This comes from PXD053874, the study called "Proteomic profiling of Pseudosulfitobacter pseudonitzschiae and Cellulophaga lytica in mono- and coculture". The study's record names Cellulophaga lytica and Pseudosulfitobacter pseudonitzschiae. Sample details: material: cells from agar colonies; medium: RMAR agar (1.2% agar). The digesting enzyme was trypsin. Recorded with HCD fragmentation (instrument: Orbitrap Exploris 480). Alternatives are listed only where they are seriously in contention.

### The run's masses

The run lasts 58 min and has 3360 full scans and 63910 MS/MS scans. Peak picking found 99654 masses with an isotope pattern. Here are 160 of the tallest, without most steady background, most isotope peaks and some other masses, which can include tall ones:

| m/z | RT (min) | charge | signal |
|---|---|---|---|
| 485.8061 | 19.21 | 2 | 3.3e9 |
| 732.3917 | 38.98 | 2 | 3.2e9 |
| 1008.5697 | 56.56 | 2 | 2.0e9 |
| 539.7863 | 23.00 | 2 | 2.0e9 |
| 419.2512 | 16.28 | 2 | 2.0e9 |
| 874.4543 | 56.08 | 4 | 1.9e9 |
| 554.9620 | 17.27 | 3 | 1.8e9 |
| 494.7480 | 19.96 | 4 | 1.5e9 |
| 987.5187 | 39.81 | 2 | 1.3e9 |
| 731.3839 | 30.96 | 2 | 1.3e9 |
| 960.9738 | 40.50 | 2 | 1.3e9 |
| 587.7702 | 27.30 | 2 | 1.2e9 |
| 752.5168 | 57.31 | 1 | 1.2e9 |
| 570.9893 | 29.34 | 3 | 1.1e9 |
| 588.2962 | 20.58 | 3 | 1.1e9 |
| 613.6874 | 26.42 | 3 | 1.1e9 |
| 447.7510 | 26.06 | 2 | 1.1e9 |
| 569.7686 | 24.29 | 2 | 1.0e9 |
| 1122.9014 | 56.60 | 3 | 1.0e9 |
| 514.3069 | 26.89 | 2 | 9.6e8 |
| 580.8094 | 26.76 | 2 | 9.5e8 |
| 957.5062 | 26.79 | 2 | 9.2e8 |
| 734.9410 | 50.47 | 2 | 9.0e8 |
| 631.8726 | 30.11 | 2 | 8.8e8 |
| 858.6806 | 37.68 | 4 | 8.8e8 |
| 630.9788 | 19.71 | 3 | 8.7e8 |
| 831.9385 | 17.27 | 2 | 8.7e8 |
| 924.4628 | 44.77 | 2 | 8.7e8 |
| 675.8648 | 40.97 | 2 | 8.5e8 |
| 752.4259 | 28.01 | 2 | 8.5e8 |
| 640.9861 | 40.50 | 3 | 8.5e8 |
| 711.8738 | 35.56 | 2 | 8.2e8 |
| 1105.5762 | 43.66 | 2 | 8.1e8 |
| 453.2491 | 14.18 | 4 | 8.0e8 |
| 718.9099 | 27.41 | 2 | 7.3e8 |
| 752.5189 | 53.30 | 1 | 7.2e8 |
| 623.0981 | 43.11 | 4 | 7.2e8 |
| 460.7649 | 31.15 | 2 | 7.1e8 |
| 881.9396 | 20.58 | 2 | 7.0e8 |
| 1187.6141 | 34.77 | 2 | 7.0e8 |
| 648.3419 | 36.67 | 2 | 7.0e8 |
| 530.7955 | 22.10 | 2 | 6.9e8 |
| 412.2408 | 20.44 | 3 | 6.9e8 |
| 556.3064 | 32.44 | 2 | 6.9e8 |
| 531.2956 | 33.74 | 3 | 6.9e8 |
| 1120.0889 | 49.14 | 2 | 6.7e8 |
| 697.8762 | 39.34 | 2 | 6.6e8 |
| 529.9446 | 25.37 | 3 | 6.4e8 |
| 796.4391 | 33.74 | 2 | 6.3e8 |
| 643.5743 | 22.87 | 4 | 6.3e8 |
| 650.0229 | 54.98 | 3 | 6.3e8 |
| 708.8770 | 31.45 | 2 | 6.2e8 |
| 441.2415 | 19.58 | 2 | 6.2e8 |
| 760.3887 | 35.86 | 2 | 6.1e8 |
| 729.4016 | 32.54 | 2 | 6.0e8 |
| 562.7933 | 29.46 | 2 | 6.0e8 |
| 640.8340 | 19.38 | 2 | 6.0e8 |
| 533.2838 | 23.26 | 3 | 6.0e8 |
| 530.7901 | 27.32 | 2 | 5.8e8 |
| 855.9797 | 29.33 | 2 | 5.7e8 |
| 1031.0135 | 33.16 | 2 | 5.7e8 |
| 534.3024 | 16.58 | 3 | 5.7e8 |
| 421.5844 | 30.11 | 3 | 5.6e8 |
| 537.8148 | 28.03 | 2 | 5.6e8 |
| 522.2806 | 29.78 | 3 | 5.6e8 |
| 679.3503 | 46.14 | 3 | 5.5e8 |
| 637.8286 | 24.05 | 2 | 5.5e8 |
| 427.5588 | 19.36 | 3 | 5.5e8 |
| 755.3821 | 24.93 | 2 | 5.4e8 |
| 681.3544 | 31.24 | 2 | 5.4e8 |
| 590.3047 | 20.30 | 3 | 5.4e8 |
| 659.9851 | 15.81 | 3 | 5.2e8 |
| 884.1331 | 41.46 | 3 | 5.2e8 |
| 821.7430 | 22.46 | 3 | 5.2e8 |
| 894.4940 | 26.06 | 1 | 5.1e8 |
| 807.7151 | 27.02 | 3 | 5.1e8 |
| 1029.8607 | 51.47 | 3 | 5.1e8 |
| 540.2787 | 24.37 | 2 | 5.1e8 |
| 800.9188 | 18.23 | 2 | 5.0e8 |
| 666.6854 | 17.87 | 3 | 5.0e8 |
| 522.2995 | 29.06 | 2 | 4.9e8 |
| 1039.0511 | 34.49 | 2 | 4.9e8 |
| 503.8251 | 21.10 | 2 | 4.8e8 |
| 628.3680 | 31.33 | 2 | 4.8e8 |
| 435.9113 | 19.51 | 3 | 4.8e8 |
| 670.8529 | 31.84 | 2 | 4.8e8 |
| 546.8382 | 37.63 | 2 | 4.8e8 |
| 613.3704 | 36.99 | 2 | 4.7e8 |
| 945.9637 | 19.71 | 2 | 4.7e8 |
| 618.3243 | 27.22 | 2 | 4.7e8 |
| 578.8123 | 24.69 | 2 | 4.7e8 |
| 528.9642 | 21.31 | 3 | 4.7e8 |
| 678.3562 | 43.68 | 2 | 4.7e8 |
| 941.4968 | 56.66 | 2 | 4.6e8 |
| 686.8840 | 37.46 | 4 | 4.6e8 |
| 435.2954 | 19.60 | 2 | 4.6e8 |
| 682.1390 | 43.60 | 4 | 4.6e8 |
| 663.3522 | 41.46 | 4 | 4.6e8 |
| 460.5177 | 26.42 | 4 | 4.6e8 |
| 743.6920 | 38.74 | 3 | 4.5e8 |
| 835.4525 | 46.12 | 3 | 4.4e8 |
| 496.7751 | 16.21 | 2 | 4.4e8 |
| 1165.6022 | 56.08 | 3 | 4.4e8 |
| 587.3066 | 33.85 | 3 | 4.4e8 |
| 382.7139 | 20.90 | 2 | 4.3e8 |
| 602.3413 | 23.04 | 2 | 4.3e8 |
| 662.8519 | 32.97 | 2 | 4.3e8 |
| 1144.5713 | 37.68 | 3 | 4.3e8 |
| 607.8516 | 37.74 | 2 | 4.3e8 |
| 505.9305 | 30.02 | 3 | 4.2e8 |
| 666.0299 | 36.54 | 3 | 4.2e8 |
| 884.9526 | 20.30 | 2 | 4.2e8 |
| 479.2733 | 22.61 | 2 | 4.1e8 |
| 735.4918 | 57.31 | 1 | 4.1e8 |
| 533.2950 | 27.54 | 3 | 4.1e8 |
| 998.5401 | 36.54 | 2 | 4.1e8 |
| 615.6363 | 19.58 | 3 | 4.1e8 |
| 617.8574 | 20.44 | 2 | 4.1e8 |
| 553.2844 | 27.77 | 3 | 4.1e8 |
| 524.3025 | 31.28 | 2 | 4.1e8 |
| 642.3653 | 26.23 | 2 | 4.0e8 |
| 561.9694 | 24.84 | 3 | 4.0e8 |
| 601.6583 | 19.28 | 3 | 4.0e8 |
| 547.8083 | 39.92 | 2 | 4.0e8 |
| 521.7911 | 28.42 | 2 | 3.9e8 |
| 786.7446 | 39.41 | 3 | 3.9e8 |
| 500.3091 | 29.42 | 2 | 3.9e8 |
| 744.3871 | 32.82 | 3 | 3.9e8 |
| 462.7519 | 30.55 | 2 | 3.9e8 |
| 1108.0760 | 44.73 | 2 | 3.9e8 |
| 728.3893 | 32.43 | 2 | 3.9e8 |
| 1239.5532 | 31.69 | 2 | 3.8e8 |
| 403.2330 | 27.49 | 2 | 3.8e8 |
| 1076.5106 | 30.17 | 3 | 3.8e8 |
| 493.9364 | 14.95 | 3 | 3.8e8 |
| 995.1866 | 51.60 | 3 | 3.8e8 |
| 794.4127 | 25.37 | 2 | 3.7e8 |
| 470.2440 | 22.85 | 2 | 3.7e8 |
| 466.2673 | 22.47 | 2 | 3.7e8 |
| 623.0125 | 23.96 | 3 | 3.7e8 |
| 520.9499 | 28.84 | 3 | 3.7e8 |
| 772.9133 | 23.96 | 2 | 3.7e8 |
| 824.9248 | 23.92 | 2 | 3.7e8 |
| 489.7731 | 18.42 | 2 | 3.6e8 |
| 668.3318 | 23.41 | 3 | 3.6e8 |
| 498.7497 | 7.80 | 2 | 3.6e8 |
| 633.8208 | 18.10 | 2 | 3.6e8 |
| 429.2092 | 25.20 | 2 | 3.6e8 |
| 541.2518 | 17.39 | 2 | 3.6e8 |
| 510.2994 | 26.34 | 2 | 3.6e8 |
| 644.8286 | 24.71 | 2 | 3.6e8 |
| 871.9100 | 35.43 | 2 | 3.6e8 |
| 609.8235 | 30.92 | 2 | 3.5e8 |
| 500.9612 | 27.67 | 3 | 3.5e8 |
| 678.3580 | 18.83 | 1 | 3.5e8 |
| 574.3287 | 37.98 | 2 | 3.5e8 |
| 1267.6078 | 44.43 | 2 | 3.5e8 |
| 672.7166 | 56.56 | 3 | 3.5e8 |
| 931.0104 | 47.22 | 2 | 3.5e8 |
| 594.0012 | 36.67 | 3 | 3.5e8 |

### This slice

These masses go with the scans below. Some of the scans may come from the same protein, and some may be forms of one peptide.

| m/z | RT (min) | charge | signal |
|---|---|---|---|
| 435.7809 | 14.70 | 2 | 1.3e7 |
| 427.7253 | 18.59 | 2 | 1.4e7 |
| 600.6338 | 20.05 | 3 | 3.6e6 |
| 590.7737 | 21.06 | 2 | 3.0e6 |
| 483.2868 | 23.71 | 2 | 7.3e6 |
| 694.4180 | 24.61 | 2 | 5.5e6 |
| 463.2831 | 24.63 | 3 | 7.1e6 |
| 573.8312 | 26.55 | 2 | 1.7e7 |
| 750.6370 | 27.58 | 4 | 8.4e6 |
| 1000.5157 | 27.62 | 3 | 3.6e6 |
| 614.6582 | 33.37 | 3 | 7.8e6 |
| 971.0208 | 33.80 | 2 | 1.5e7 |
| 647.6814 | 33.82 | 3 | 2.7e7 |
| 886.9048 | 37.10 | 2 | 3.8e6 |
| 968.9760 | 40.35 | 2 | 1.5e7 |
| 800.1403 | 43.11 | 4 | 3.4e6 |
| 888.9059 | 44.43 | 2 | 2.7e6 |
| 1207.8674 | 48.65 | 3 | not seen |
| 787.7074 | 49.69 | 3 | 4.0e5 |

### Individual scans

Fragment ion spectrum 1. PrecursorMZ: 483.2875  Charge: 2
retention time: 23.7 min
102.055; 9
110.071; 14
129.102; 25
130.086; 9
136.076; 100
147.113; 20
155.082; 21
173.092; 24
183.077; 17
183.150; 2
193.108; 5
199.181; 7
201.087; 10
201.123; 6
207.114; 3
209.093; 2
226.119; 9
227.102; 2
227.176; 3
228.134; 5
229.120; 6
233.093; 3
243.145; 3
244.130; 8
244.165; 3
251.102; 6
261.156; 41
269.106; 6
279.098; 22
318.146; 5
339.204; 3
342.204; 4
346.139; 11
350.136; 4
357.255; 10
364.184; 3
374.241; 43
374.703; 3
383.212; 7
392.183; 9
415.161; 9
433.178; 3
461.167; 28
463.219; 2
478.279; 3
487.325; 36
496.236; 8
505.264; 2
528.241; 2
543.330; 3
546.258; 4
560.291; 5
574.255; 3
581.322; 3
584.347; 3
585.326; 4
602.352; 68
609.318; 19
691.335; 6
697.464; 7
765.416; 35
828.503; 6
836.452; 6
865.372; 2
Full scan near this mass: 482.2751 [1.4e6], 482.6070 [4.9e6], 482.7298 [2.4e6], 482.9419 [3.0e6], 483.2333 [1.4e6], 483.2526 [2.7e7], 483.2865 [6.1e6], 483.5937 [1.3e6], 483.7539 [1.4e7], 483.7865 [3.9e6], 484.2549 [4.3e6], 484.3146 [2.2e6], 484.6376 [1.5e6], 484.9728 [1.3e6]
Identified fragments: 147.113 -> y(1); 357.255 -> y(3); 697.464 -> y(6); 828.503 -> y(7); 269.106 -> b(2); 496.236 -> b(4); 609.318 -> b(5); 129.102 -> y(1)-18; 130.086 -> y(1)-17; 364.184 -> b(3)-18; 581.322 -> a(5); 110.071 -> imm(H)
Sequence: HMLNIPIK - fairly confident
From: WbqC-like family protein (Celly_0252, F0RH49)
Probable co-eluting peptide: EAYDILNK/2 at m/z 483.25, with 201.087 -> b(2); 261.156 -> y(2); 374.241 -> y(3); 487.325 -> y(4); 602.352 -> y(5); 765.416 -> y(6); 836.452 -> y(7)

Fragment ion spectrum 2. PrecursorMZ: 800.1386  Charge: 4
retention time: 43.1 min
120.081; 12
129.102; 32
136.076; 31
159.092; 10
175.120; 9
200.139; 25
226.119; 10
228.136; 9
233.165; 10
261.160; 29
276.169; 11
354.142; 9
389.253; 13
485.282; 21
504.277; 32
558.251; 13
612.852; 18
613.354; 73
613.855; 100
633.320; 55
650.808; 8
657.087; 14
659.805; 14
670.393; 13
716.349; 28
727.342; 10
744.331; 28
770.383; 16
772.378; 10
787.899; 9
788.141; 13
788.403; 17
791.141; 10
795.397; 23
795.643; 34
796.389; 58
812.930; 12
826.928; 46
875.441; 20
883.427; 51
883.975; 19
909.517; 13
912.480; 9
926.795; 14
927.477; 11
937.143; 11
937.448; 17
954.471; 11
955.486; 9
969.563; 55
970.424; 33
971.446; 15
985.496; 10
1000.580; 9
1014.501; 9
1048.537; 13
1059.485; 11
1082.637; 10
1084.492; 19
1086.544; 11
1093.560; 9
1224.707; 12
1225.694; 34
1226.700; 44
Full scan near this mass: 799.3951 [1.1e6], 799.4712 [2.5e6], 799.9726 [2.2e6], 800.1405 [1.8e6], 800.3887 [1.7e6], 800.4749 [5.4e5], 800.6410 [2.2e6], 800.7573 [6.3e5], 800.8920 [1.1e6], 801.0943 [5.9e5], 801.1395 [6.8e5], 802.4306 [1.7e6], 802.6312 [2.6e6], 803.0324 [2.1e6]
Identified fragments: no ion series assigned
Sequence: unknown

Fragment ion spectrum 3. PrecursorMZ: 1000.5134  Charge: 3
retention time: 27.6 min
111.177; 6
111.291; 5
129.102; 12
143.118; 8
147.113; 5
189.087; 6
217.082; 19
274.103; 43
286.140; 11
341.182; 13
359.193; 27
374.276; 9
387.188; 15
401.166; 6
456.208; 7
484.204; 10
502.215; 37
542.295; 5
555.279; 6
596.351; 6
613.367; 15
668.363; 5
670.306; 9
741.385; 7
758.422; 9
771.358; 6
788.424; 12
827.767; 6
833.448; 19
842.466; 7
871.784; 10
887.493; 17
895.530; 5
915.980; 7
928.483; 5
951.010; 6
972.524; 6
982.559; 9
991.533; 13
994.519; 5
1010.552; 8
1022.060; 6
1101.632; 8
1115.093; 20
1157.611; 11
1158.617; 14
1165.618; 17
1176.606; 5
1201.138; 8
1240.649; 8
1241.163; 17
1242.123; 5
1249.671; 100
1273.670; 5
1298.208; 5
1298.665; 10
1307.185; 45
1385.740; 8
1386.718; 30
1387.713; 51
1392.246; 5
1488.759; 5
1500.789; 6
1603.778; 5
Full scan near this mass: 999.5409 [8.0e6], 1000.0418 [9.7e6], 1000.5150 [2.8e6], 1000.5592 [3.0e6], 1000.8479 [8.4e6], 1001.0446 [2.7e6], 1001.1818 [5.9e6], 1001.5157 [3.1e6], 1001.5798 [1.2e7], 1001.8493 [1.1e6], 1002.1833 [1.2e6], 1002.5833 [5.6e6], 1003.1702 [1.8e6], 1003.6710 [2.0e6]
Identified fragments: 147.113 -> y(1); 374.276 -> y(3); 788.424 -> y(7); 887.493 -> y(8); 1101.632 -> y(10); 1273.670 -> y(12); 1387.713 -> y(13); 1488.759 -> y(14); 1603.778 -> y(15); 915.980 -> y(17)^2; 972.524 -> y(18)^2; 1022.060 -> y(19)^2; 1115.093 -> y(21)^2; 1165.618 -> y(22)^2; 1201.138 -> y(23)^2; 1249.671 -> y(24)^2; 1307.185 -> y(25)^2; 1392.246 -> y(27)^2; 928.483 -> y(27)^3; 217.082 -> b(2); 274.103 -> b(3); 387.188 -> b(4); 502.215 -> b(5); 670.306 -> b(7); 771.358 -> b(8); 129.102 -> y(1)-18; 982.559 -> y(9)-18; 1240.649 -> y(24)-18^2; 1241.163 -> y(24)-17^2; 1298.665 -> y(25)-17^2; 484.204 -> b(5)-18; 189.087 -> a(2); 359.193 -> a(4); 994.519 -> parent-18^3; 286.140 -> int(DGI); 401.166 -> int(DGID); 456.208 -> int(PATGE); 555.279 -> int(PATGEV)
Sequence: TDGIDPATGEVIKVDTNGDTIVNNADKVK - confident
From: TonB-dependent receptor plug (Celly_2352, F0RGW7)

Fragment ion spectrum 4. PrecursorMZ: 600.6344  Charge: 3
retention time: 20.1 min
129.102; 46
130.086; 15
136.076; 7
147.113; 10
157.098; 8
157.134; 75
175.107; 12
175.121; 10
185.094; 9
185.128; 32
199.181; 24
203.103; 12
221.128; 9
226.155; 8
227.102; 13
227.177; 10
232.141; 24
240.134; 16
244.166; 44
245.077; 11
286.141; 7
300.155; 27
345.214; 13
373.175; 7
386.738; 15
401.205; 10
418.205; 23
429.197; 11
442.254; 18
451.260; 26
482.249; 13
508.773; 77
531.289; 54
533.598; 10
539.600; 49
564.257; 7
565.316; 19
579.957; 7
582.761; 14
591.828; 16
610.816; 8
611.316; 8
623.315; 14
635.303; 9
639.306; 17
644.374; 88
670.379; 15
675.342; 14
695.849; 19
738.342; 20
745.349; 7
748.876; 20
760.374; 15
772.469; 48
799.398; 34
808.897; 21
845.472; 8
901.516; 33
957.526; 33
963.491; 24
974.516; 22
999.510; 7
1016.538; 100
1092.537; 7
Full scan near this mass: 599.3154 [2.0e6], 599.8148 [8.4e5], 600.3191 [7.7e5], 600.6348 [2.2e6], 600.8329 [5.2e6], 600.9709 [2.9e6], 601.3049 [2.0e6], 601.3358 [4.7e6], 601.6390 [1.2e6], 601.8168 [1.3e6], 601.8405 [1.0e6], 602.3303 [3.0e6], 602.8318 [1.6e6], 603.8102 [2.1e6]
Identified fragments: 175.121 -> y(1); 232.141 -> y(2); 623.315 -> y(5); 738.342 -> y(6); 963.491 -> y(8); 482.249 -> y(8)^2; 1092.537 -> y(9); 610.816 -> y(10)^2; 675.342 -> y(11)^2; 748.876 -> y(12)^2; 799.398 -> y(13)^2; 203.103 -> b(2); 185.094 -> b(2)-18; 286.141 -> b(3)-18; 175.107 -> a(2); 136.076 -> imm(Y); 611.316 -> y(10)^2 M+1
Sequence: TTTFEKEPKDYIDGR - confident
From: WbqC-like family protein (Celly_0252, F0RH49)

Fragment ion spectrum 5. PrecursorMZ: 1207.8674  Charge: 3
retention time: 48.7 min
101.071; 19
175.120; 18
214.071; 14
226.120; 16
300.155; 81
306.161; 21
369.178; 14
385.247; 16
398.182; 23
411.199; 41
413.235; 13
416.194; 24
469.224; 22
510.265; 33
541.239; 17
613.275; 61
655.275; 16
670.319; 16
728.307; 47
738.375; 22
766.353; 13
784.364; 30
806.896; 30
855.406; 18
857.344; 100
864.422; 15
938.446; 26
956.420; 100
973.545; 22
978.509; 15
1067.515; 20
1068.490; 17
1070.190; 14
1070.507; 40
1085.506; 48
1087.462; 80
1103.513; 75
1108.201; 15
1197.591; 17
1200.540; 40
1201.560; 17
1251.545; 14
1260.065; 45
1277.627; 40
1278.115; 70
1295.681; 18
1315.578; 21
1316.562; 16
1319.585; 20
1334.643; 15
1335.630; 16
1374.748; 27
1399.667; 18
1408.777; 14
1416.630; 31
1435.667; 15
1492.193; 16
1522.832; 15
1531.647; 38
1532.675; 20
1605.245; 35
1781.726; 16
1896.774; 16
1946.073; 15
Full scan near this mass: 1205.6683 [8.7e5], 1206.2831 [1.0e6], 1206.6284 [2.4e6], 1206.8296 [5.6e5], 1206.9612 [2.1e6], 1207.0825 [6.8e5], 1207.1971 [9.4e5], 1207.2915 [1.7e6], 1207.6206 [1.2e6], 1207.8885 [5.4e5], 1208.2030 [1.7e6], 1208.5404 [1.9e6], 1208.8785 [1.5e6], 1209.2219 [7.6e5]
Identified fragments: 175.120 -> y(1); 306.161 -> y(2); 469.224 -> y(3); 613.275 -> y(5); 728.307 -> y(6); 857.344 -> y(7); 956.420 -> y(8); 1087.462 -> y(9); 1200.540 -> y(10); 1315.578 -> y(11); 1416.630 -> y(12); 1531.647 -> y(13); 1781.726 -> y(15); 1896.774 -> y(16); 1260.065 -> y(23)^2; 416.194 -> b(3); 784.364 -> b(7); 855.406 -> b(8); 1103.513 -> b(10); 1399.667 -> b(14); 1251.545 -> y(23)-17^2; 398.182 -> b(3)-18; 766.353 -> b(7)-18; 938.446 -> b(9)-18; 1085.506 -> b(10)-18; 226.120 -> int(QP); 369.178 -> int(PGDV); 411.199 -> int(PGAAN); 510.265 -> int(PGAANV); 101.071 -> imm(Q)
Sequence: WTQPGDVATFPGAANVIDSYDTDLMVEDGSYMR - fairly confident
From: TonB-dependent receptor plug (Celly_2352, F0RGW7)

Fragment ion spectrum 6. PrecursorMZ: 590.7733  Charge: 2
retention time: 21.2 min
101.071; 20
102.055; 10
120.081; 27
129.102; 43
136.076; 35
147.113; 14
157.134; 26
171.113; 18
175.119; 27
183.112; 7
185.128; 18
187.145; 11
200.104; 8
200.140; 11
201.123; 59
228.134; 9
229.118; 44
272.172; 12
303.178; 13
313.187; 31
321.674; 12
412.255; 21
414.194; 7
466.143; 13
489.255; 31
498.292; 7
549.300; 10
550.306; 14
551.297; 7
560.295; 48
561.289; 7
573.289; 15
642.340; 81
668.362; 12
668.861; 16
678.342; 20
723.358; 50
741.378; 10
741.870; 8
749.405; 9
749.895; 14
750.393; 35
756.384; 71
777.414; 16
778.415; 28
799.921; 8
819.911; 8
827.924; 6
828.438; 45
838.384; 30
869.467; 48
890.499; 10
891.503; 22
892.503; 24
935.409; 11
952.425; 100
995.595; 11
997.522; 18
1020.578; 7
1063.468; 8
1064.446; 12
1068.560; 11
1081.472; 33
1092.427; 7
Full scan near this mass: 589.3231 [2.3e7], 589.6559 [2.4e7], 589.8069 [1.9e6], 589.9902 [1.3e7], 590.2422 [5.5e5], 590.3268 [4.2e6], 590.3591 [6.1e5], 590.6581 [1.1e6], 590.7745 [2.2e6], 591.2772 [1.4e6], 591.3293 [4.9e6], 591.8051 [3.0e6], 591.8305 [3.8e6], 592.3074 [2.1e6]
Identified fragments: 175.119 -> y(1); 303.178 -> y(2); 489.255 -> y(3); 560.295 -> y(4); 723.358 -> y(5); 838.384 -> y(6); 952.425 -> y(7); 1081.472 -> y(8); 229.118 -> b(2); 935.409 -> y(7)-17; 1063.468 -> y(8)-18; 1064.446 -> y(8)-17; 201.123 -> a(2); 101.071 -> imm(Q); 102.055 -> imm(E); 136.076 -> imm(Y)
Sequence: VENDYAWQR - confident
From: WbqC-like family protein (Celly_0252, F0RH49)
Probable co-eluting peptide: IGVYSNNKLVETTTAR/3 at m/z 589.32, with 171.113 -> b(2); 549.300 -> y(5); 678.342 -> y(6); 777.414 -> y(7); 890.499 -> y(8)

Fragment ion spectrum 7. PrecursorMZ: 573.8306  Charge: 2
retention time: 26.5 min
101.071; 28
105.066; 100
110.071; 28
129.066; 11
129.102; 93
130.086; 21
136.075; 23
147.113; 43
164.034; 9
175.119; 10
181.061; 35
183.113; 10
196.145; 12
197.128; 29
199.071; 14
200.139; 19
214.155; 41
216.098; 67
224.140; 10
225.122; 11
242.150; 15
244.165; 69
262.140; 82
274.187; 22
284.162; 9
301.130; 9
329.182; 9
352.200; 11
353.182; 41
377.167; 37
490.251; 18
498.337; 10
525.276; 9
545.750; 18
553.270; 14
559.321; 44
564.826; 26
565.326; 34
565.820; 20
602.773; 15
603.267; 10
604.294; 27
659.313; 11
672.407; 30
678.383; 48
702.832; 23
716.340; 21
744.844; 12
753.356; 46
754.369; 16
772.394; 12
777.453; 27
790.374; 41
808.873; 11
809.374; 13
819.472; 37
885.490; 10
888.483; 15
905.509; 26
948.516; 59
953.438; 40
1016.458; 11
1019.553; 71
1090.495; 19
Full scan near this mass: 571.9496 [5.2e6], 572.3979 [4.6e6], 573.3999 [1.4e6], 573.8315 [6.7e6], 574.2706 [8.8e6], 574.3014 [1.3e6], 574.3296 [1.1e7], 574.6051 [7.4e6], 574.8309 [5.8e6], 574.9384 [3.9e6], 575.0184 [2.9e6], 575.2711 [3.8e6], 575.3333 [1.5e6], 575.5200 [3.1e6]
Identified fragments: 147.113 -> y(1); 244.165 -> y(2); 678.383 -> y(6); 777.453 -> y(7); 905.509 -> y(8); 242.150 -> b(2); 129.102 -> y(1)-18; 130.086 -> y(1)-17; 888.483 -> y(8)-17; 224.140 -> b(2)-18; 225.122 -> b(2)-17; 352.200 -> b(3)-18; 353.182 -> b(3)-17; 772.394 -> b(7)-18; 885.490 -> b(8)-18; 101.071 -> a(1); 214.155 -> a(2); 564.826 -> parent-18^2; 136.075 -> imm(Y); 565.326 -> parent-18^2 M+1
Sequence: QIQVGYTLPK - confident
From: TonB-dependent receptor plug (Celly_2352, F0RGW7)

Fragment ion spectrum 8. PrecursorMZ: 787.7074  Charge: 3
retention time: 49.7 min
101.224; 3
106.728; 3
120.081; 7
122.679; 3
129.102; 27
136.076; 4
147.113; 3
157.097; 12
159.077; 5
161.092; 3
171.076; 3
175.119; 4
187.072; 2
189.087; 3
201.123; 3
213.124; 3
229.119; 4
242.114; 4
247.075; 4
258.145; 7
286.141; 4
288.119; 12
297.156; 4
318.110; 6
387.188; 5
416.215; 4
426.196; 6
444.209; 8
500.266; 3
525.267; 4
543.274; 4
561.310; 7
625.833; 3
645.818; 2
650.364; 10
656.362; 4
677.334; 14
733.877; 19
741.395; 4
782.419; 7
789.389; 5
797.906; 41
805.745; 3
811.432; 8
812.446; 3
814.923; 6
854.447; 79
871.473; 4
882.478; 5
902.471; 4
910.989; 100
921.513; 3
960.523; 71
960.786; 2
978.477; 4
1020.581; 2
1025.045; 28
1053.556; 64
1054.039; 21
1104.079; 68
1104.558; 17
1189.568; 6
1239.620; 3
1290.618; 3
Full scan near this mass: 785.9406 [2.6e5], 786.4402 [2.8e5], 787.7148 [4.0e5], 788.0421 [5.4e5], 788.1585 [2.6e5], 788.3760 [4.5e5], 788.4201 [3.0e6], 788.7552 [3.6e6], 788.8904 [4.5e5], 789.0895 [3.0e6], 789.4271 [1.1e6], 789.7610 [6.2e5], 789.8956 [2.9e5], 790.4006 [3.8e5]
Identified fragments: 147.113 -> y(1); 811.432 -> y(6); 882.478 -> y(7); 1239.620 -> y(10); 189.087 -> b(2); 129.102 -> y(1)-18; 171.076 -> b(2)-18; 242.114 -> b(3)-18; 161.092 -> a(2); 120.081 -> imm(F); 136.076 -> imm(Y)
Sequence: TSAFFEFYEDEIAPFYEKK - fairly confident
From: WbqC-like family protein (Celly_0252, F0RH49)

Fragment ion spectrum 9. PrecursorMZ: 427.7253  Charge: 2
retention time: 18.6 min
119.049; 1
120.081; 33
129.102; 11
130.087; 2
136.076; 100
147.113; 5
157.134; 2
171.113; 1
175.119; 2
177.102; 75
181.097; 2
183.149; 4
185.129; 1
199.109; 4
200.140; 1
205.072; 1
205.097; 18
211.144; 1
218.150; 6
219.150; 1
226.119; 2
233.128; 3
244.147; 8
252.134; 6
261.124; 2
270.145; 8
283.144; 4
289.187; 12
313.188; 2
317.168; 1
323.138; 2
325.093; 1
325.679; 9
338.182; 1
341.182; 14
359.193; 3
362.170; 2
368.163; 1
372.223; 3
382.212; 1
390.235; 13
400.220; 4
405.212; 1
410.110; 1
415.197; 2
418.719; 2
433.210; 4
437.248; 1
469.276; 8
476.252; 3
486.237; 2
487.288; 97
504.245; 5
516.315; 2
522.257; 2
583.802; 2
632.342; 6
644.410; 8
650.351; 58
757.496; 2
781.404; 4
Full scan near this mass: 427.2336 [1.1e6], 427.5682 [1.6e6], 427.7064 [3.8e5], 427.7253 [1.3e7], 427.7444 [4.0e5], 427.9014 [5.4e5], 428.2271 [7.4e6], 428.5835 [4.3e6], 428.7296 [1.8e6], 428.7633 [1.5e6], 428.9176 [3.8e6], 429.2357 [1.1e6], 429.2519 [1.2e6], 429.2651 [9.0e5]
Identified fragments: 147.113 -> y(1); 218.150 -> y(2); 289.187 -> y(3); 390.235 -> y(4); 487.288 -> y(5); 244.147 -> y(5)^2; 650.351 -> y(6); 325.679 -> y(6)^2; 205.097 -> b(2); 368.163 -> b(3); 129.102 -> y(1)-18; 130.087 -> y(1)-17; 200.140 -> y(2)-18; 372.223 -> y(4)-18; 469.276 -> y(5)-18; 632.342 -> y(6)-18; 317.168 -> y(6)-17^2; 177.102 -> a(2); 418.719 -> parent-18^2; 171.113 -> int(PT-28); 181.097 -> int(PT-18); 199.109 -> int(PT); 233.128 -> int(YP-28); 252.134 -> int(PTA-18); 261.124 -> int(YP); 270.145 -> int(PTA); 341.182 -> int(PTAA); 362.170 -> int(YPT); 433.210 -> int(YPTA); 120.081 -> imm(F); 136.076 -> imm(Y)
Sequence: GFYPTAAK - confident
From: TonB-dependent receptor plug (Celly_2352, F0RGW7)

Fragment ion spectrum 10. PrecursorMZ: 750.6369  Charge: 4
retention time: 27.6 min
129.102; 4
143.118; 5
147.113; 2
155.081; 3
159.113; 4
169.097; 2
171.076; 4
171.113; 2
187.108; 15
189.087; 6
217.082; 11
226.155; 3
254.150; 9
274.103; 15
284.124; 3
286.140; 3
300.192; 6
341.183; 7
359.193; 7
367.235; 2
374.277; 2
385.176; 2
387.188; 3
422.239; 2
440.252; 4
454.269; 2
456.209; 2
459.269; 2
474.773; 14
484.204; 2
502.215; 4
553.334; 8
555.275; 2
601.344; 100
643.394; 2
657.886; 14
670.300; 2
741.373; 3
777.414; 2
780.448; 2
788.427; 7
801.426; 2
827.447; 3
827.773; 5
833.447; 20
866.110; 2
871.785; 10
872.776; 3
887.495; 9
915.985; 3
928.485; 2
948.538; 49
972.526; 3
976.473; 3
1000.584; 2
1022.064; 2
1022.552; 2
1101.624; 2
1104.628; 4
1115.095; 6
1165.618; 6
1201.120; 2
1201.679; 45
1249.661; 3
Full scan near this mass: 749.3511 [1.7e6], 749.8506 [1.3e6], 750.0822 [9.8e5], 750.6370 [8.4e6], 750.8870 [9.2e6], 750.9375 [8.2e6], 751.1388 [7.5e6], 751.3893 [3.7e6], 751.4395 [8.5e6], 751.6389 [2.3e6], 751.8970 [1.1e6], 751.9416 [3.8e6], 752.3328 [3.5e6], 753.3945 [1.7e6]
The same neutral mass as scan 3, at another charge and at about the same time. The peaks in common include that scan's y(17)^2, y(18)^2, y(19)^2, y(21)^2, y(22)^2, y(23)^2, y(24)^2 and y(27)^3.
Identified fragments: 147.113 -> y(1); 374.277 -> y(3); 788.427 -> y(7); 887.495 -> y(8); 1000.584 -> y(9); 1101.624 -> y(10); 915.985 -> y(17)^2; 972.526 -> y(18)^2; 1022.064 -> y(19)^2; 1115.095 -> y(21)^2; 1165.618 -> y(22)^2; 777.414 -> y(22)^3; 1201.120 -> y(23)^2; 1249.661 -> y(24)^2; 833.447 -> y(24)^3; 871.785 -> y(25)^3; 928.485 -> y(27)^3; 217.082 -> b(2); 274.103 -> b(3); 387.188 -> b(4); 502.215 -> b(5); 670.300 -> b(7); 129.102 -> y(1)-18; 484.204 -> b(5)-18; 189.087 -> a(2); 359.193 -> a(4); 284.124 -> int(DPA); 286.140 -> int(DGI); 456.209 -> int(PATGE); 555.275 -> int(PATGEV)
Sequence: TDGIDPATGEVIKVDTNGDTIVNNADKVK - confident
From: TonB-dependent receptor plug (Celly_2352, F0RGW7)
Probable co-eluting peptide: SVIPGVPAHAIGLNR/2 at m/z 750.94, with 187.108 -> b(2); 300.192 -> b(3); 454.269 -> b(5); 459.269 -> y(4); 553.334 -> b(6); 643.394 -> y(6); 780.448 -> y(7); 948.538 -> y(9); 1104.628 -> y(11); 1201.679 -> y(12)

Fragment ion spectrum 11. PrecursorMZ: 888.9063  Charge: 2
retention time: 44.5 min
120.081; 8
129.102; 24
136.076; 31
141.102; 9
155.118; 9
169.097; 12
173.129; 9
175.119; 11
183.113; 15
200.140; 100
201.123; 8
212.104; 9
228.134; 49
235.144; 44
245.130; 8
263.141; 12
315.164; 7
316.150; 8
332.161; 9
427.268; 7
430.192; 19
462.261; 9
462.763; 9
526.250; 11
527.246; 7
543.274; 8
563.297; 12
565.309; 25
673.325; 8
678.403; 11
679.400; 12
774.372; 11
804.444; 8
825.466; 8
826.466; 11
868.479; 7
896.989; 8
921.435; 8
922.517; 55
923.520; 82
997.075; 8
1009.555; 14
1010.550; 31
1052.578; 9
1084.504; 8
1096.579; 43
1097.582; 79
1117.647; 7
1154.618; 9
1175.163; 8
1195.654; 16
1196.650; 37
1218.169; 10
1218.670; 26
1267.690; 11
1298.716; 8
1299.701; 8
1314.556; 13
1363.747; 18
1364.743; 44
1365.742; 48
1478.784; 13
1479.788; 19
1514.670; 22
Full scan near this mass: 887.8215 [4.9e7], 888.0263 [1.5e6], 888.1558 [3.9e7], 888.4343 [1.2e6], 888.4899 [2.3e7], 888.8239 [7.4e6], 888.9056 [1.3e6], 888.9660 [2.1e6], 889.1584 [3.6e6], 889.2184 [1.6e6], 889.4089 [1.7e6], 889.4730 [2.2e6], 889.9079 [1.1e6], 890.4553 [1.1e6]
Identified fragments: 526.250 -> y(4); 673.325 -> y(5); 774.372 -> y(6); 921.435 -> y(7); 1084.504 -> y(8); 1314.556 -> y(10); 1514.670 -> y(12); 263.141 -> b(2); 129.102 -> y(1)-18; 245.130 -> b(2)-18; 332.161 -> b(3)-18; 235.144 -> a(2); 120.081 -> imm(F); 136.076 -> imm(Y)
Sequence: YVSLDDYFTFTDYK - fairly confident
From: TonB-dependent receptor plug (Celly_2352, F0RGW7)

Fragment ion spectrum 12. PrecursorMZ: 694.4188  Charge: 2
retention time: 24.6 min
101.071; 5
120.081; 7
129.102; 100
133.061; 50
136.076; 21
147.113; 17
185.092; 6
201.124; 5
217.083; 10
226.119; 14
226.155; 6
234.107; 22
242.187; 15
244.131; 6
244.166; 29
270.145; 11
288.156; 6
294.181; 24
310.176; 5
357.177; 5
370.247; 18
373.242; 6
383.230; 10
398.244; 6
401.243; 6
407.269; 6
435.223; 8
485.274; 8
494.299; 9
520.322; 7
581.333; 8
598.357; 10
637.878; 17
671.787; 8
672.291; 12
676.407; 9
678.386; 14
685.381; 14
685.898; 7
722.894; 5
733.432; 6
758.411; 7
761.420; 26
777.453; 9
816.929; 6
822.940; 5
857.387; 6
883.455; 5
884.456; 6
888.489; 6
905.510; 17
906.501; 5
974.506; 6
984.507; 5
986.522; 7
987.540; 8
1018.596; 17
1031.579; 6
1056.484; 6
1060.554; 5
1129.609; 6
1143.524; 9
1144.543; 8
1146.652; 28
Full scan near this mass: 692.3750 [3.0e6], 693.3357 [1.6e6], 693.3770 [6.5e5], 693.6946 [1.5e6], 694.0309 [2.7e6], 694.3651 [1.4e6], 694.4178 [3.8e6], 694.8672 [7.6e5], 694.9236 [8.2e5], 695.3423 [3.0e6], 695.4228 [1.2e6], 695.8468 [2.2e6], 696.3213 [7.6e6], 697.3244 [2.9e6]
Compared with scan 7, this peptide measures about 241.18 Da heavier. Shared peaks include that scan's y(1), y(2), y(6), y(7) and y(8).
Identified fragments: 147.113 -> y(1); 244.166 -> y(2); 678.386 -> y(6); 777.453 -> y(7); 905.510 -> y(8); 1018.596 -> y(9); 1146.652 -> y(10); 637.878 -> y(11)^2; 242.187 -> b(2); 370.247 -> b(3); 1031.579 -> b(9); 129.102 -> y(1)-18; 226.155 -> y(2)-18; 888.489 -> y(8)-17; 685.898 -> parent-17^2; 398.244 -> int(IQVG); 435.223 -> int(GYTL); 101.071 -> imm(Q); 136.076 -> imm(Y)
Sequence: IKQIQVGYTLPK - confident
From: TonB-dependent receptor plug (Celly_2352, F0RGW7)

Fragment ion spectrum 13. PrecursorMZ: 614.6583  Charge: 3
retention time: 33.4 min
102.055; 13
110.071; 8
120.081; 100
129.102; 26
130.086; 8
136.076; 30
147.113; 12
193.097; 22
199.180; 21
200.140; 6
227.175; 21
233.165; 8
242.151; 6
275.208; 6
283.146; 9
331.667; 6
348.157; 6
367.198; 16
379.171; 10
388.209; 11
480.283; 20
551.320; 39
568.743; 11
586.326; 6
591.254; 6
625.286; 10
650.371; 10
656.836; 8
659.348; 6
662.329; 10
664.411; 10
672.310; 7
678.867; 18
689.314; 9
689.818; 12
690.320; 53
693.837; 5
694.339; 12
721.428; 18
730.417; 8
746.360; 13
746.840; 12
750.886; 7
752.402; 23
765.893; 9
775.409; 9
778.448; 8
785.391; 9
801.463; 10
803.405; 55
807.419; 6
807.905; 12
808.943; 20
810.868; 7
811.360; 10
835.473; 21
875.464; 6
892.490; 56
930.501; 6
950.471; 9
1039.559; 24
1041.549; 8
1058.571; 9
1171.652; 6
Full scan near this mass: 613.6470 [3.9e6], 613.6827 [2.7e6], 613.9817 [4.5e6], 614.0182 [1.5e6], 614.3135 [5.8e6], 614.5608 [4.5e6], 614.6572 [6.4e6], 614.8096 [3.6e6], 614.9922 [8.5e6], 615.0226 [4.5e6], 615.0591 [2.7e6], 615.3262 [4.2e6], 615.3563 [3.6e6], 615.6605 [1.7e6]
Identified fragments: 147.113 -> y(1); 367.198 -> y(3); 480.283 -> y(4); 551.320 -> y(5); 664.411 -> y(6); 778.448 -> y(7); 835.473 -> y(8); 892.490 -> y(9); 1039.559 -> y(10); 379.171 -> b(4); 591.254 -> b(6); 690.320 -> b(7); 803.405 -> b(8); 950.471 -> b(9); 129.102 -> y(1)-18; 130.086 -> y(1)-17; 875.464 -> y(9)-17; 672.310 -> b(7)-18; 785.391 -> b(8)-18; 662.329 -> a(7); 775.409 -> a(8); 242.151 -> int(ALG); 659.348 -> int(PHPDVL); 110.071 -> imm(H); 120.081 -> imm(F); 136.076 -> imm(Y)
Sequence: GSPHPDVLFGGNIALGYK - confident
From: TonB-dependent receptor plug (Celly_2352, F0RGW7)

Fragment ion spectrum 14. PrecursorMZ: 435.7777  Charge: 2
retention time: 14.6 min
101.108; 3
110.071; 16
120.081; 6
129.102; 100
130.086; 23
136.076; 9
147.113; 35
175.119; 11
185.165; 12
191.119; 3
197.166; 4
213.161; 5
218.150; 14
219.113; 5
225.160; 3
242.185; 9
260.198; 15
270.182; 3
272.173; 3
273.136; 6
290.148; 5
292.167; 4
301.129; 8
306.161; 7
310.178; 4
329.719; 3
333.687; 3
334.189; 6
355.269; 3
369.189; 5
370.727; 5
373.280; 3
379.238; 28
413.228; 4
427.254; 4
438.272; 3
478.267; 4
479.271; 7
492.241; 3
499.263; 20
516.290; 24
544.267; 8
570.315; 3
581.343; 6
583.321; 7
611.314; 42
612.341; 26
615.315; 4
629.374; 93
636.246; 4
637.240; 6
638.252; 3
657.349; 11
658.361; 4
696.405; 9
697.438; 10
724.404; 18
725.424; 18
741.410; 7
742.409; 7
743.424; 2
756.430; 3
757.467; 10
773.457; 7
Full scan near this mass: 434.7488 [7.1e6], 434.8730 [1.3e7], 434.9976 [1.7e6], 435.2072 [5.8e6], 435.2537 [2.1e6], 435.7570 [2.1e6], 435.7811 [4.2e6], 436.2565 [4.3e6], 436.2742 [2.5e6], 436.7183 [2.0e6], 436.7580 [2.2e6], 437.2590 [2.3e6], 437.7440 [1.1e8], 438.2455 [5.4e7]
Identified fragments: 175.119 -> y(1); 516.290 -> y(4); 629.374 -> y(5); 757.467 -> y(6); 379.238 -> y(6)^2; 242.185 -> b(2); 355.269 -> b(3); 499.263 -> y(4)-17; 612.341 -> y(5)-17; 370.727 -> y(6)-17^2; 225.160 -> b(2)-17; 101.108 -> imm(K)
Sequence: LKINNLR - fairly confident
From: TonB-dependent receptor plug (Celly_2352, F0RGW7)

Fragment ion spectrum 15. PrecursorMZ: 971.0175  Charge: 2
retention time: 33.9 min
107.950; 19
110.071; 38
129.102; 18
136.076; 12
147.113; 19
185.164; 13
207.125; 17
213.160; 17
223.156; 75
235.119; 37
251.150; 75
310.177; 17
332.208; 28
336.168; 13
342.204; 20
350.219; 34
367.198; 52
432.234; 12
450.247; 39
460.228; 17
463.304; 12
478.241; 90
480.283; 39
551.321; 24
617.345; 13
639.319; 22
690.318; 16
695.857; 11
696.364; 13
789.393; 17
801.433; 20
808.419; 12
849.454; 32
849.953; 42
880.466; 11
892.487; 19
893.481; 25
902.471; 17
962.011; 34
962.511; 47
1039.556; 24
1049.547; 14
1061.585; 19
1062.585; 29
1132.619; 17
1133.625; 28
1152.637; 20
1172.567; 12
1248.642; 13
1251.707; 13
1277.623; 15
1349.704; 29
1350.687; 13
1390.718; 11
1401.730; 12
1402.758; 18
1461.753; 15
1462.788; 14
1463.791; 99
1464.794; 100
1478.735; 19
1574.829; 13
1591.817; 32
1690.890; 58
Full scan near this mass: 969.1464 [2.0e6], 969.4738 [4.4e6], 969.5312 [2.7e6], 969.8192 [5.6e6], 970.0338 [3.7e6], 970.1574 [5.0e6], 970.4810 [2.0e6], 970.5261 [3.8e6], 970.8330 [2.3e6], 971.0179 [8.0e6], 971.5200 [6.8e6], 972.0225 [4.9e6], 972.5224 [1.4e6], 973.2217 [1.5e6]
Relative to scan 13, the neutral mass is about 99.07 Da heavier. Recurring here: that scan's y(1), y(3), y(4), y(5), y(9) and y(10). Shifted by that mass: scan 13's b(4) to 478.241 (b(5) here), b(6) to 690.318 (b(7) here), b(7) to 789.393 (b(8) here), b(8) to 902.471 (b(9) here), b(9) to 1049.547 (b(10) here).
Identified fragments: 147.113 -> y(1); 310.177 -> y(2); 367.198 -> y(3); 480.283 -> y(4); 551.321 -> y(5); 892.487 -> y(9); 1039.556 -> y(10); 1152.637 -> y(11); 1251.707 -> y(12); 1463.791 -> y(14); 849.454 -> y(16)^2; 478.241 -> b(5); 690.318 -> b(7); 789.393 -> b(8); 902.471 -> b(9); 1049.547 -> b(10); 1277.623 -> b(13); 639.319 -> b(13)^2; 1390.718 -> b(14); 695.857 -> b(14)^2; 1461.753 -> b(15); 1574.829 -> b(16); 1349.704 -> y(13)-17; 460.228 -> b(5)-18; 129.102 -> a(2); 450.247 -> a(5); 962.011 -> parent-18^2; 962.511 -> parent-17^2; 185.164 -> int(VL-28); 207.125 -> int(PH-28); 213.160 -> int(VL); 235.119 -> int(PH); 110.071 -> imm(H); 136.076 -> imm(Y); 696.364 -> b(14)^2 M+1; 849.953 -> y(16)^2 M+1; 1464.794 -> y(14) M+1
Sequence: VGSPHPDVLFGGNIALGYK - confident
From: TonB-dependent receptor plug (Celly_2352, F0RGW7)

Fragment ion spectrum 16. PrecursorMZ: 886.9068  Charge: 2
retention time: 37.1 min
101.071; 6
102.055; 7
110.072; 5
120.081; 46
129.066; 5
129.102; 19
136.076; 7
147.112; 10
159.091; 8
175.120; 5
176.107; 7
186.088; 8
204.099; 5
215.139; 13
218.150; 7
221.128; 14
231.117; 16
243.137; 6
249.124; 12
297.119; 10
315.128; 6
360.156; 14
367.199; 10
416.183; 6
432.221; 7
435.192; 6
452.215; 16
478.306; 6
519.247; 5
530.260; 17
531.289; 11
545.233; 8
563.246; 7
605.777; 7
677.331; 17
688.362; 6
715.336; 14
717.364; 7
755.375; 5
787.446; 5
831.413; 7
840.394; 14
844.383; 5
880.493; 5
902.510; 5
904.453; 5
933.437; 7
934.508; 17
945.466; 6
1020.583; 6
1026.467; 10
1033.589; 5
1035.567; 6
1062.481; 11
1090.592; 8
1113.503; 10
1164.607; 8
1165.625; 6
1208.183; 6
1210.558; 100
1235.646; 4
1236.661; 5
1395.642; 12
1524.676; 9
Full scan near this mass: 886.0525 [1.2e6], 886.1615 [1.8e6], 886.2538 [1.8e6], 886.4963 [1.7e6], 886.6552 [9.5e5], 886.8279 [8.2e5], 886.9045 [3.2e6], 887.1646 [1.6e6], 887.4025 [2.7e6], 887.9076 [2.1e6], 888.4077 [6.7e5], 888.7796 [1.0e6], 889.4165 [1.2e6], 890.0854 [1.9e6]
Identified fragments: 147.112 -> y(1); 367.199 -> y(3); 530.260 -> y(4); 677.331 -> y(5); 840.394 -> y(6); 1026.467 -> y(7); 1113.503 -> y(8); 1210.558 -> y(9); 605.777 -> y(9)^2; 1395.642 -> y(11); 1524.676 -> y(12); 249.124 -> b(2); 435.192 -> b(4); 563.246 -> b(5); 129.102 -> y(1)-18; 231.117 -> b(2)-18; 360.156 -> b(3)-18; 545.233 -> b(5)-18; 221.128 -> a(2); 186.088 -> int(GQ); 297.119 -> int(EGQ-18); 315.128 -> int(EGQ); 101.071 -> imm(Q); 102.055 -> imm(E); 120.081 -> imm(F); 136.076 -> imm(Y); 159.091 -> imm(W)
Sequence: FTEGQPSWYFYGYK - confident
From: TonB-dependent receptor plug (Celly_2352, F0RGW7)
Probable co-eluting peptide: EIFEVHVKPIKTAETLDLDFLAK/3 at m/z 886.16, with 218.150 -> y(2); 243.137 -> b(2); 478.306 -> y(4); 519.247 -> b(4); 755.375 -> b(6); 1035.567 -> y(9); 1235.646 -> y(11)

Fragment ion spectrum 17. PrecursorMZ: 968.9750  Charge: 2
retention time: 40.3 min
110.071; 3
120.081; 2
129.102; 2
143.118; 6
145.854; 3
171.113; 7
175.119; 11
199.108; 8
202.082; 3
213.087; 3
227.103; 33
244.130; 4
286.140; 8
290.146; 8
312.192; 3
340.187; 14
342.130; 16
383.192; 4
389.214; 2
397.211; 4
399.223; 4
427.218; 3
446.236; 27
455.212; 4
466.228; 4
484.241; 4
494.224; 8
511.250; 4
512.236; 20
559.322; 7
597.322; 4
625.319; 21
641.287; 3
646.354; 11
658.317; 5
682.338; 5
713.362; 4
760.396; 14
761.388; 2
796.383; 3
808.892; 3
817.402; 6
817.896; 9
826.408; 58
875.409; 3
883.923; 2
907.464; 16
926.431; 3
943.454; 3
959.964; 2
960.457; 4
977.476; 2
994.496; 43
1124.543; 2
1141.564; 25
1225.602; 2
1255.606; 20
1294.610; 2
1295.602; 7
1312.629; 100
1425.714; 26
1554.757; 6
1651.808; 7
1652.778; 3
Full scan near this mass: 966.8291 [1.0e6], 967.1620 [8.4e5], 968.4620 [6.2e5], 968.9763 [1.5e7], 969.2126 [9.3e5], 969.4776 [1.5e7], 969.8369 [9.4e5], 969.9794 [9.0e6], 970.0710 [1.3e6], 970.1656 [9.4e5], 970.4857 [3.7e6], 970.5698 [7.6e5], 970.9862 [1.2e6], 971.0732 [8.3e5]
Identified fragments: 175.119 -> y(1); 290.146 -> y(2); 389.214 -> y(3); 446.236 -> y(4); 559.322 -> y(5); 646.354 -> y(6); 760.396 -> y(7); 907.464 -> y(8); 994.496 -> y(9); 1141.564 -> y(10); 1255.606 -> y(11); 1312.629 -> y(12); 1425.714 -> y(13); 713.362 -> y(13)^2; 1554.757 -> y(14); 1651.808 -> y(15); 826.408 -> y(15)^2; 883.923 -> y(16)^2; 171.113 -> b(2); 286.140 -> b(3); 383.192 -> b(4); 512.236 -> b(5); 625.319 -> b(6); 682.338 -> b(7); 796.383 -> b(8); 943.454 -> b(9); 977.476 -> y(9)-17; 1124.543 -> y(10)-17; 1294.610 -> y(12)-18; 1295.602 -> y(12)-17; 817.402 -> y(15)-18^2; 817.896 -> y(15)-17^2; 875.409 -> y(16)-17^2; 494.224 -> b(5)-18; 926.431 -> b(9)-17; 143.118 -> a(2); 484.241 -> a(5); 597.322 -> a(6); 959.964 -> parent-18^2; 960.457 -> parent-17^2; 199.108 -> int(PE-28); 202.082 -> int(NS); 213.087 -> int(DP); 227.103 -> int(PE); 340.187 -> int(PEI); 342.130 -> int(DPE); 397.211 -> int(PEIG); 455.212 -> int(LDPE); 511.250 -> int(PEIGN); 658.317 -> int(PEIGNF); 120.081 -> imm(F)
Sequence: GLDPEIGNFSFNSIGVDR - confident
From: TonB-dependent receptor plug (Celly_2352, F0RGW7)

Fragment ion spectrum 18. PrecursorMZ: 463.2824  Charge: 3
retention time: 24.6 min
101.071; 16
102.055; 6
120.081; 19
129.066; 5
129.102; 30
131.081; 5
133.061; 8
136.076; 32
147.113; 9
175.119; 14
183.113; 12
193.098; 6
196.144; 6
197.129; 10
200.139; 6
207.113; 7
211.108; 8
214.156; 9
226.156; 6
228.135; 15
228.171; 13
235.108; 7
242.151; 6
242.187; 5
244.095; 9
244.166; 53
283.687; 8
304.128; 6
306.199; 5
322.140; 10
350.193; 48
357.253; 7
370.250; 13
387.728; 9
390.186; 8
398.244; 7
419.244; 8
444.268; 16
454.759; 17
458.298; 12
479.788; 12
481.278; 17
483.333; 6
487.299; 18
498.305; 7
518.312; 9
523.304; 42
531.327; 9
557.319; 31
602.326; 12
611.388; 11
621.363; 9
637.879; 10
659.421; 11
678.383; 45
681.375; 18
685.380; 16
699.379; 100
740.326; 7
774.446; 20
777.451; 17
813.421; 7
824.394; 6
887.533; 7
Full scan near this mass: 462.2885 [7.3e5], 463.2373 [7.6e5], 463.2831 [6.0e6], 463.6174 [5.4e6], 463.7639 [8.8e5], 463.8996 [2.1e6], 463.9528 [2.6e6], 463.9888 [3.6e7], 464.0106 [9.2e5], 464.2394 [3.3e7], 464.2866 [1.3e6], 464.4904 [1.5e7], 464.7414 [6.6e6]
Same neutral mass as scan 12, at another charge and at about the same time. The peaks in common include that scan's b(2), b(3), y(1), y(2), y(6), y(7) and y(11)^2.
Identified fragments: 147.113 -> y(1); 244.166 -> y(2); 357.253 -> y(3); 458.298 -> y(4); 621.363 -> y(5); 678.383 -> y(6); 777.451 -> y(7); 637.879 -> y(11)^2; 242.187 -> b(2); 370.250 -> b(3); 483.333 -> b(4); 611.388 -> b(5); 306.199 -> b(5)^2; 129.102 -> y(1)-18; 226.156 -> y(2)-18; 304.128 -> int(GYT-18); 322.140 -> int(GYT); 398.244 -> int(IQVG); 498.305 -> int(KQIQ); 101.071 -> imm(Q); 136.076 -> imm(Y)
Sequence: IKQIQVGYTLPK - confident
From: TonB-dependent receptor plug (Celly_2352, F0RGW7)
Probable co-eluting peptide: YATDDEISAIDKEVKR/4 at m/z 463.99, with 175.119 -> y(1); 235.108 -> b(2); 531.327 -> y(4); 659.421 -> y(5); 774.446 -> y(6); 887.533 -> y(7)

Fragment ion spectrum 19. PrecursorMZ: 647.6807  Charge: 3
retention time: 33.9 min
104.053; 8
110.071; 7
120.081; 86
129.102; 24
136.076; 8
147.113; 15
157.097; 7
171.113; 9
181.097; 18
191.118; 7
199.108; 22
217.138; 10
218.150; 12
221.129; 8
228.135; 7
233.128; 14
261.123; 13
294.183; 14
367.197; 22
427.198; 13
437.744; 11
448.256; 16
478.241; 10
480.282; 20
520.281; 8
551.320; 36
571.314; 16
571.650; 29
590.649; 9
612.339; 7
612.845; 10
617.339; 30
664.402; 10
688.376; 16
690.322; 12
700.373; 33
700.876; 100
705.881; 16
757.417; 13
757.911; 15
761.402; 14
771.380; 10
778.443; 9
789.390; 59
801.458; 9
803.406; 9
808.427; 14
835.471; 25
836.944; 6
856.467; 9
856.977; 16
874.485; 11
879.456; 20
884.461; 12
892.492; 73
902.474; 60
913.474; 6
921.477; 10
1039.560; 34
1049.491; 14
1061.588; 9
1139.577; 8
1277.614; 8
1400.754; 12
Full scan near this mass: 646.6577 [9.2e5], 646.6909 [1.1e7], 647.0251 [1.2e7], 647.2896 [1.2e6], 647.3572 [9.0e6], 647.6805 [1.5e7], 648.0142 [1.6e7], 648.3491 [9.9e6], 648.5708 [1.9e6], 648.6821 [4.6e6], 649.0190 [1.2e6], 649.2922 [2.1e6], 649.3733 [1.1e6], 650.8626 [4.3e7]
The same neutral mass as scan 15, in a different charge state and at about the same time. Recurring here: that scan's b(9), b(13), y(1), y(3), y(4), y(5), y(9) and y(10).
Identified fragments: 147.113 -> y(1); 367.197 -> y(3); 480.282 -> y(4); 551.320 -> y(5); 664.402 -> y(6); 778.443 -> y(7); 835.471 -> y(8); 892.492 -> y(9); 1039.560 -> y(10); 520.281 -> y(10)^2; 921.477 -> y(18)^2; 157.097 -> b(2); 478.241 -> b(5); 690.322 -> b(7); 789.390 -> b(8); 902.474 -> b(9); 1277.614 -> b(13); 771.380 -> b(8)-18; 884.461 -> b(9)-18; 129.102 -> a(2); 874.485 -> a(9); 171.113 -> int(LG); 228.135 -> int(NI); 110.071 -> imm(H); 120.081 -> imm(F); 136.076 -> imm(Y)
Sequence: VGSPHPDVLFGGNIALGYK - confident
From: TonB-dependent receptor plug (Celly_2352, F0RGW7)

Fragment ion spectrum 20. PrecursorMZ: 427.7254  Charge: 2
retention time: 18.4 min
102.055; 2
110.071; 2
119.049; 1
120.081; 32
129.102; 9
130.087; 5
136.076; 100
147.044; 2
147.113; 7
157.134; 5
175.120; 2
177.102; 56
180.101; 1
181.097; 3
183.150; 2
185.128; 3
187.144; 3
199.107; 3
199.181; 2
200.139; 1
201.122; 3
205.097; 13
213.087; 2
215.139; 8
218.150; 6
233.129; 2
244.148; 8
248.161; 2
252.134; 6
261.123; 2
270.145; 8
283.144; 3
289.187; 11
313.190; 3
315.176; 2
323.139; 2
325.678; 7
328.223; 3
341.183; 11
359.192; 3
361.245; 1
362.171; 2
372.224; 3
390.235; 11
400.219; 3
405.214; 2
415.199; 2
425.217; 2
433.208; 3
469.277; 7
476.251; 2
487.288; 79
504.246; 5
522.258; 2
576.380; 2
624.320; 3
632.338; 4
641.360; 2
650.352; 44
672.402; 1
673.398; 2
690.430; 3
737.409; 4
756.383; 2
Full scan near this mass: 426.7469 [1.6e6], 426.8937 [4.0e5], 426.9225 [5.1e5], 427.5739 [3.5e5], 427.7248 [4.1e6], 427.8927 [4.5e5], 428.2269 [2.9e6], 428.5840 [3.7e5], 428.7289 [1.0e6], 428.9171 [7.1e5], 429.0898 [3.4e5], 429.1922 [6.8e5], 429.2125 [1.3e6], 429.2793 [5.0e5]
The same precursor as scan 9 and at about the same time. Shared peaks include that scan's y(1), y(2), y(3), y(4), y(5), y(5)^2, y(6) and y(6)^2.
Identified fragments: 147.113 -> y(1); 218.150 -> y(2); 289.187 -> y(3); 390.235 -> y(4); 487.288 -> y(5); 244.148 -> y(5)^2; 650.352 -> y(6); 325.678 -> y(6)^2; 205.097 -> b(2); 129.102 -> y(1)-18; 130.087 -> y(1)-17; 200.139 -> y(2)-18; 201.122 -> y(2)-17; 372.224 -> y(4)-18; 469.277 -> y(5)-18; 632.338 -> y(6)-18; 177.102 -> a(2); 181.097 -> int(PT-18); 199.107 -> int(PT); 233.129 -> int(YP-28); 252.134 -> int(PTA-18); 261.123 -> int(YP); 270.145 -> int(PTA); 341.183 -> int(PTAA); 362.171 -> int(YPT); 433.208 -> int(YPTA); 120.081 -> imm(F); 136.076 -> imm(Y)
Sequence: GFYPTAAK - confident
From: TonB-dependent receptor plug (Celly_2352, F0RGW7)

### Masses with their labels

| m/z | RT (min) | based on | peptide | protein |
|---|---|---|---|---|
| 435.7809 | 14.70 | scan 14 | LKINNLR | TonB-dependent receptor plug (F0RGW7) |
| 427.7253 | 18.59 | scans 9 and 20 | GFYPTAAK | TonB-dependent receptor plug (F0RGW7) |
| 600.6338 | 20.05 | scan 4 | TTTFEKEPKDYIDGR | WbqC-like family protein (F0RH49) |
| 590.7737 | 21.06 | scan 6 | VENDYAWQR | WbqC-like family protein (F0RH49) |
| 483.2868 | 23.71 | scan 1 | HMLNIPIK | WbqC-like family protein (F0RH49) |
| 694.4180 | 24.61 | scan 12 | IKQIQVGYTLPK | TonB-dependent receptor plug (F0RGW7) |
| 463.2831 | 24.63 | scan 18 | IKQIQVGYTLPK | TonB-dependent receptor plug (F0RGW7) |
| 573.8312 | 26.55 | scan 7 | QIQVGYTLPK | TonB-dependent receptor plug (F0RGW7) |
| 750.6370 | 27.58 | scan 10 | TDGIDPATGEVIKVDTNGDTIVNNADKVK | TonB-dependent receptor plug (F0RGW7) |
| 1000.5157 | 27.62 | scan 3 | TDGIDPATGEVIKVDTNGDTIVNNADKVK | TonB-dependent receptor plug (F0RGW7) |
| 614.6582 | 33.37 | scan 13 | GSPHPDVLFGGNIALGYK | TonB-dependent receptor plug (F0RGW7) |
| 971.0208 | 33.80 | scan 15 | VGSPHPDVLFGGNIALGYK | TonB-dependent receptor plug (F0RGW7) |
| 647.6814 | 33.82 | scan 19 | VGSPHPDVLFGGNIALGYK | TonB-dependent receptor plug (F0RGW7) |
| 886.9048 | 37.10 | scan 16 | FTEGQPSWYFYGYK | TonB-dependent receptor plug (F0RGW7) |
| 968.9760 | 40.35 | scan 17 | GLDPEIGNFSFNSIGVDR | TonB-dependent receptor plug (F0RGW7) |
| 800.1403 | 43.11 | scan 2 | not assigned | - |
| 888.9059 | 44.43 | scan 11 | YVSLDDYFTFTDYK | TonB-dependent receptor plug (F0RGW7) |
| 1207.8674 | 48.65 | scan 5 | WTQPGDVATFPGAANVIDSYDTDLMVEDGSYMR | TonB-dependent receptor plug (F0RGW7) |
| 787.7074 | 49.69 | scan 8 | TSAFFEFYEDEIAPFYEKK | WbqC-like family protein (F0RH49) |

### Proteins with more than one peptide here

- Scans 1, 4, 6 and 8: 4 peptides of WbqC-like family protein (Celly_0252, F0RH49). These scans cover residues 50-57, 73-81, 93-111 and 139-153 of its 210 residues.
- Scans 3, 5, 7, 9, 10, 11, 12, 13, 14, 15, 16, 17, 18, 19 and 20: 11 peptides of TonB-dependent receptor plug (Celly_2352, F0RGW7). These scans cover residues 804-865, 904-948, 954-960 and 962-1001 of its 1010 residues.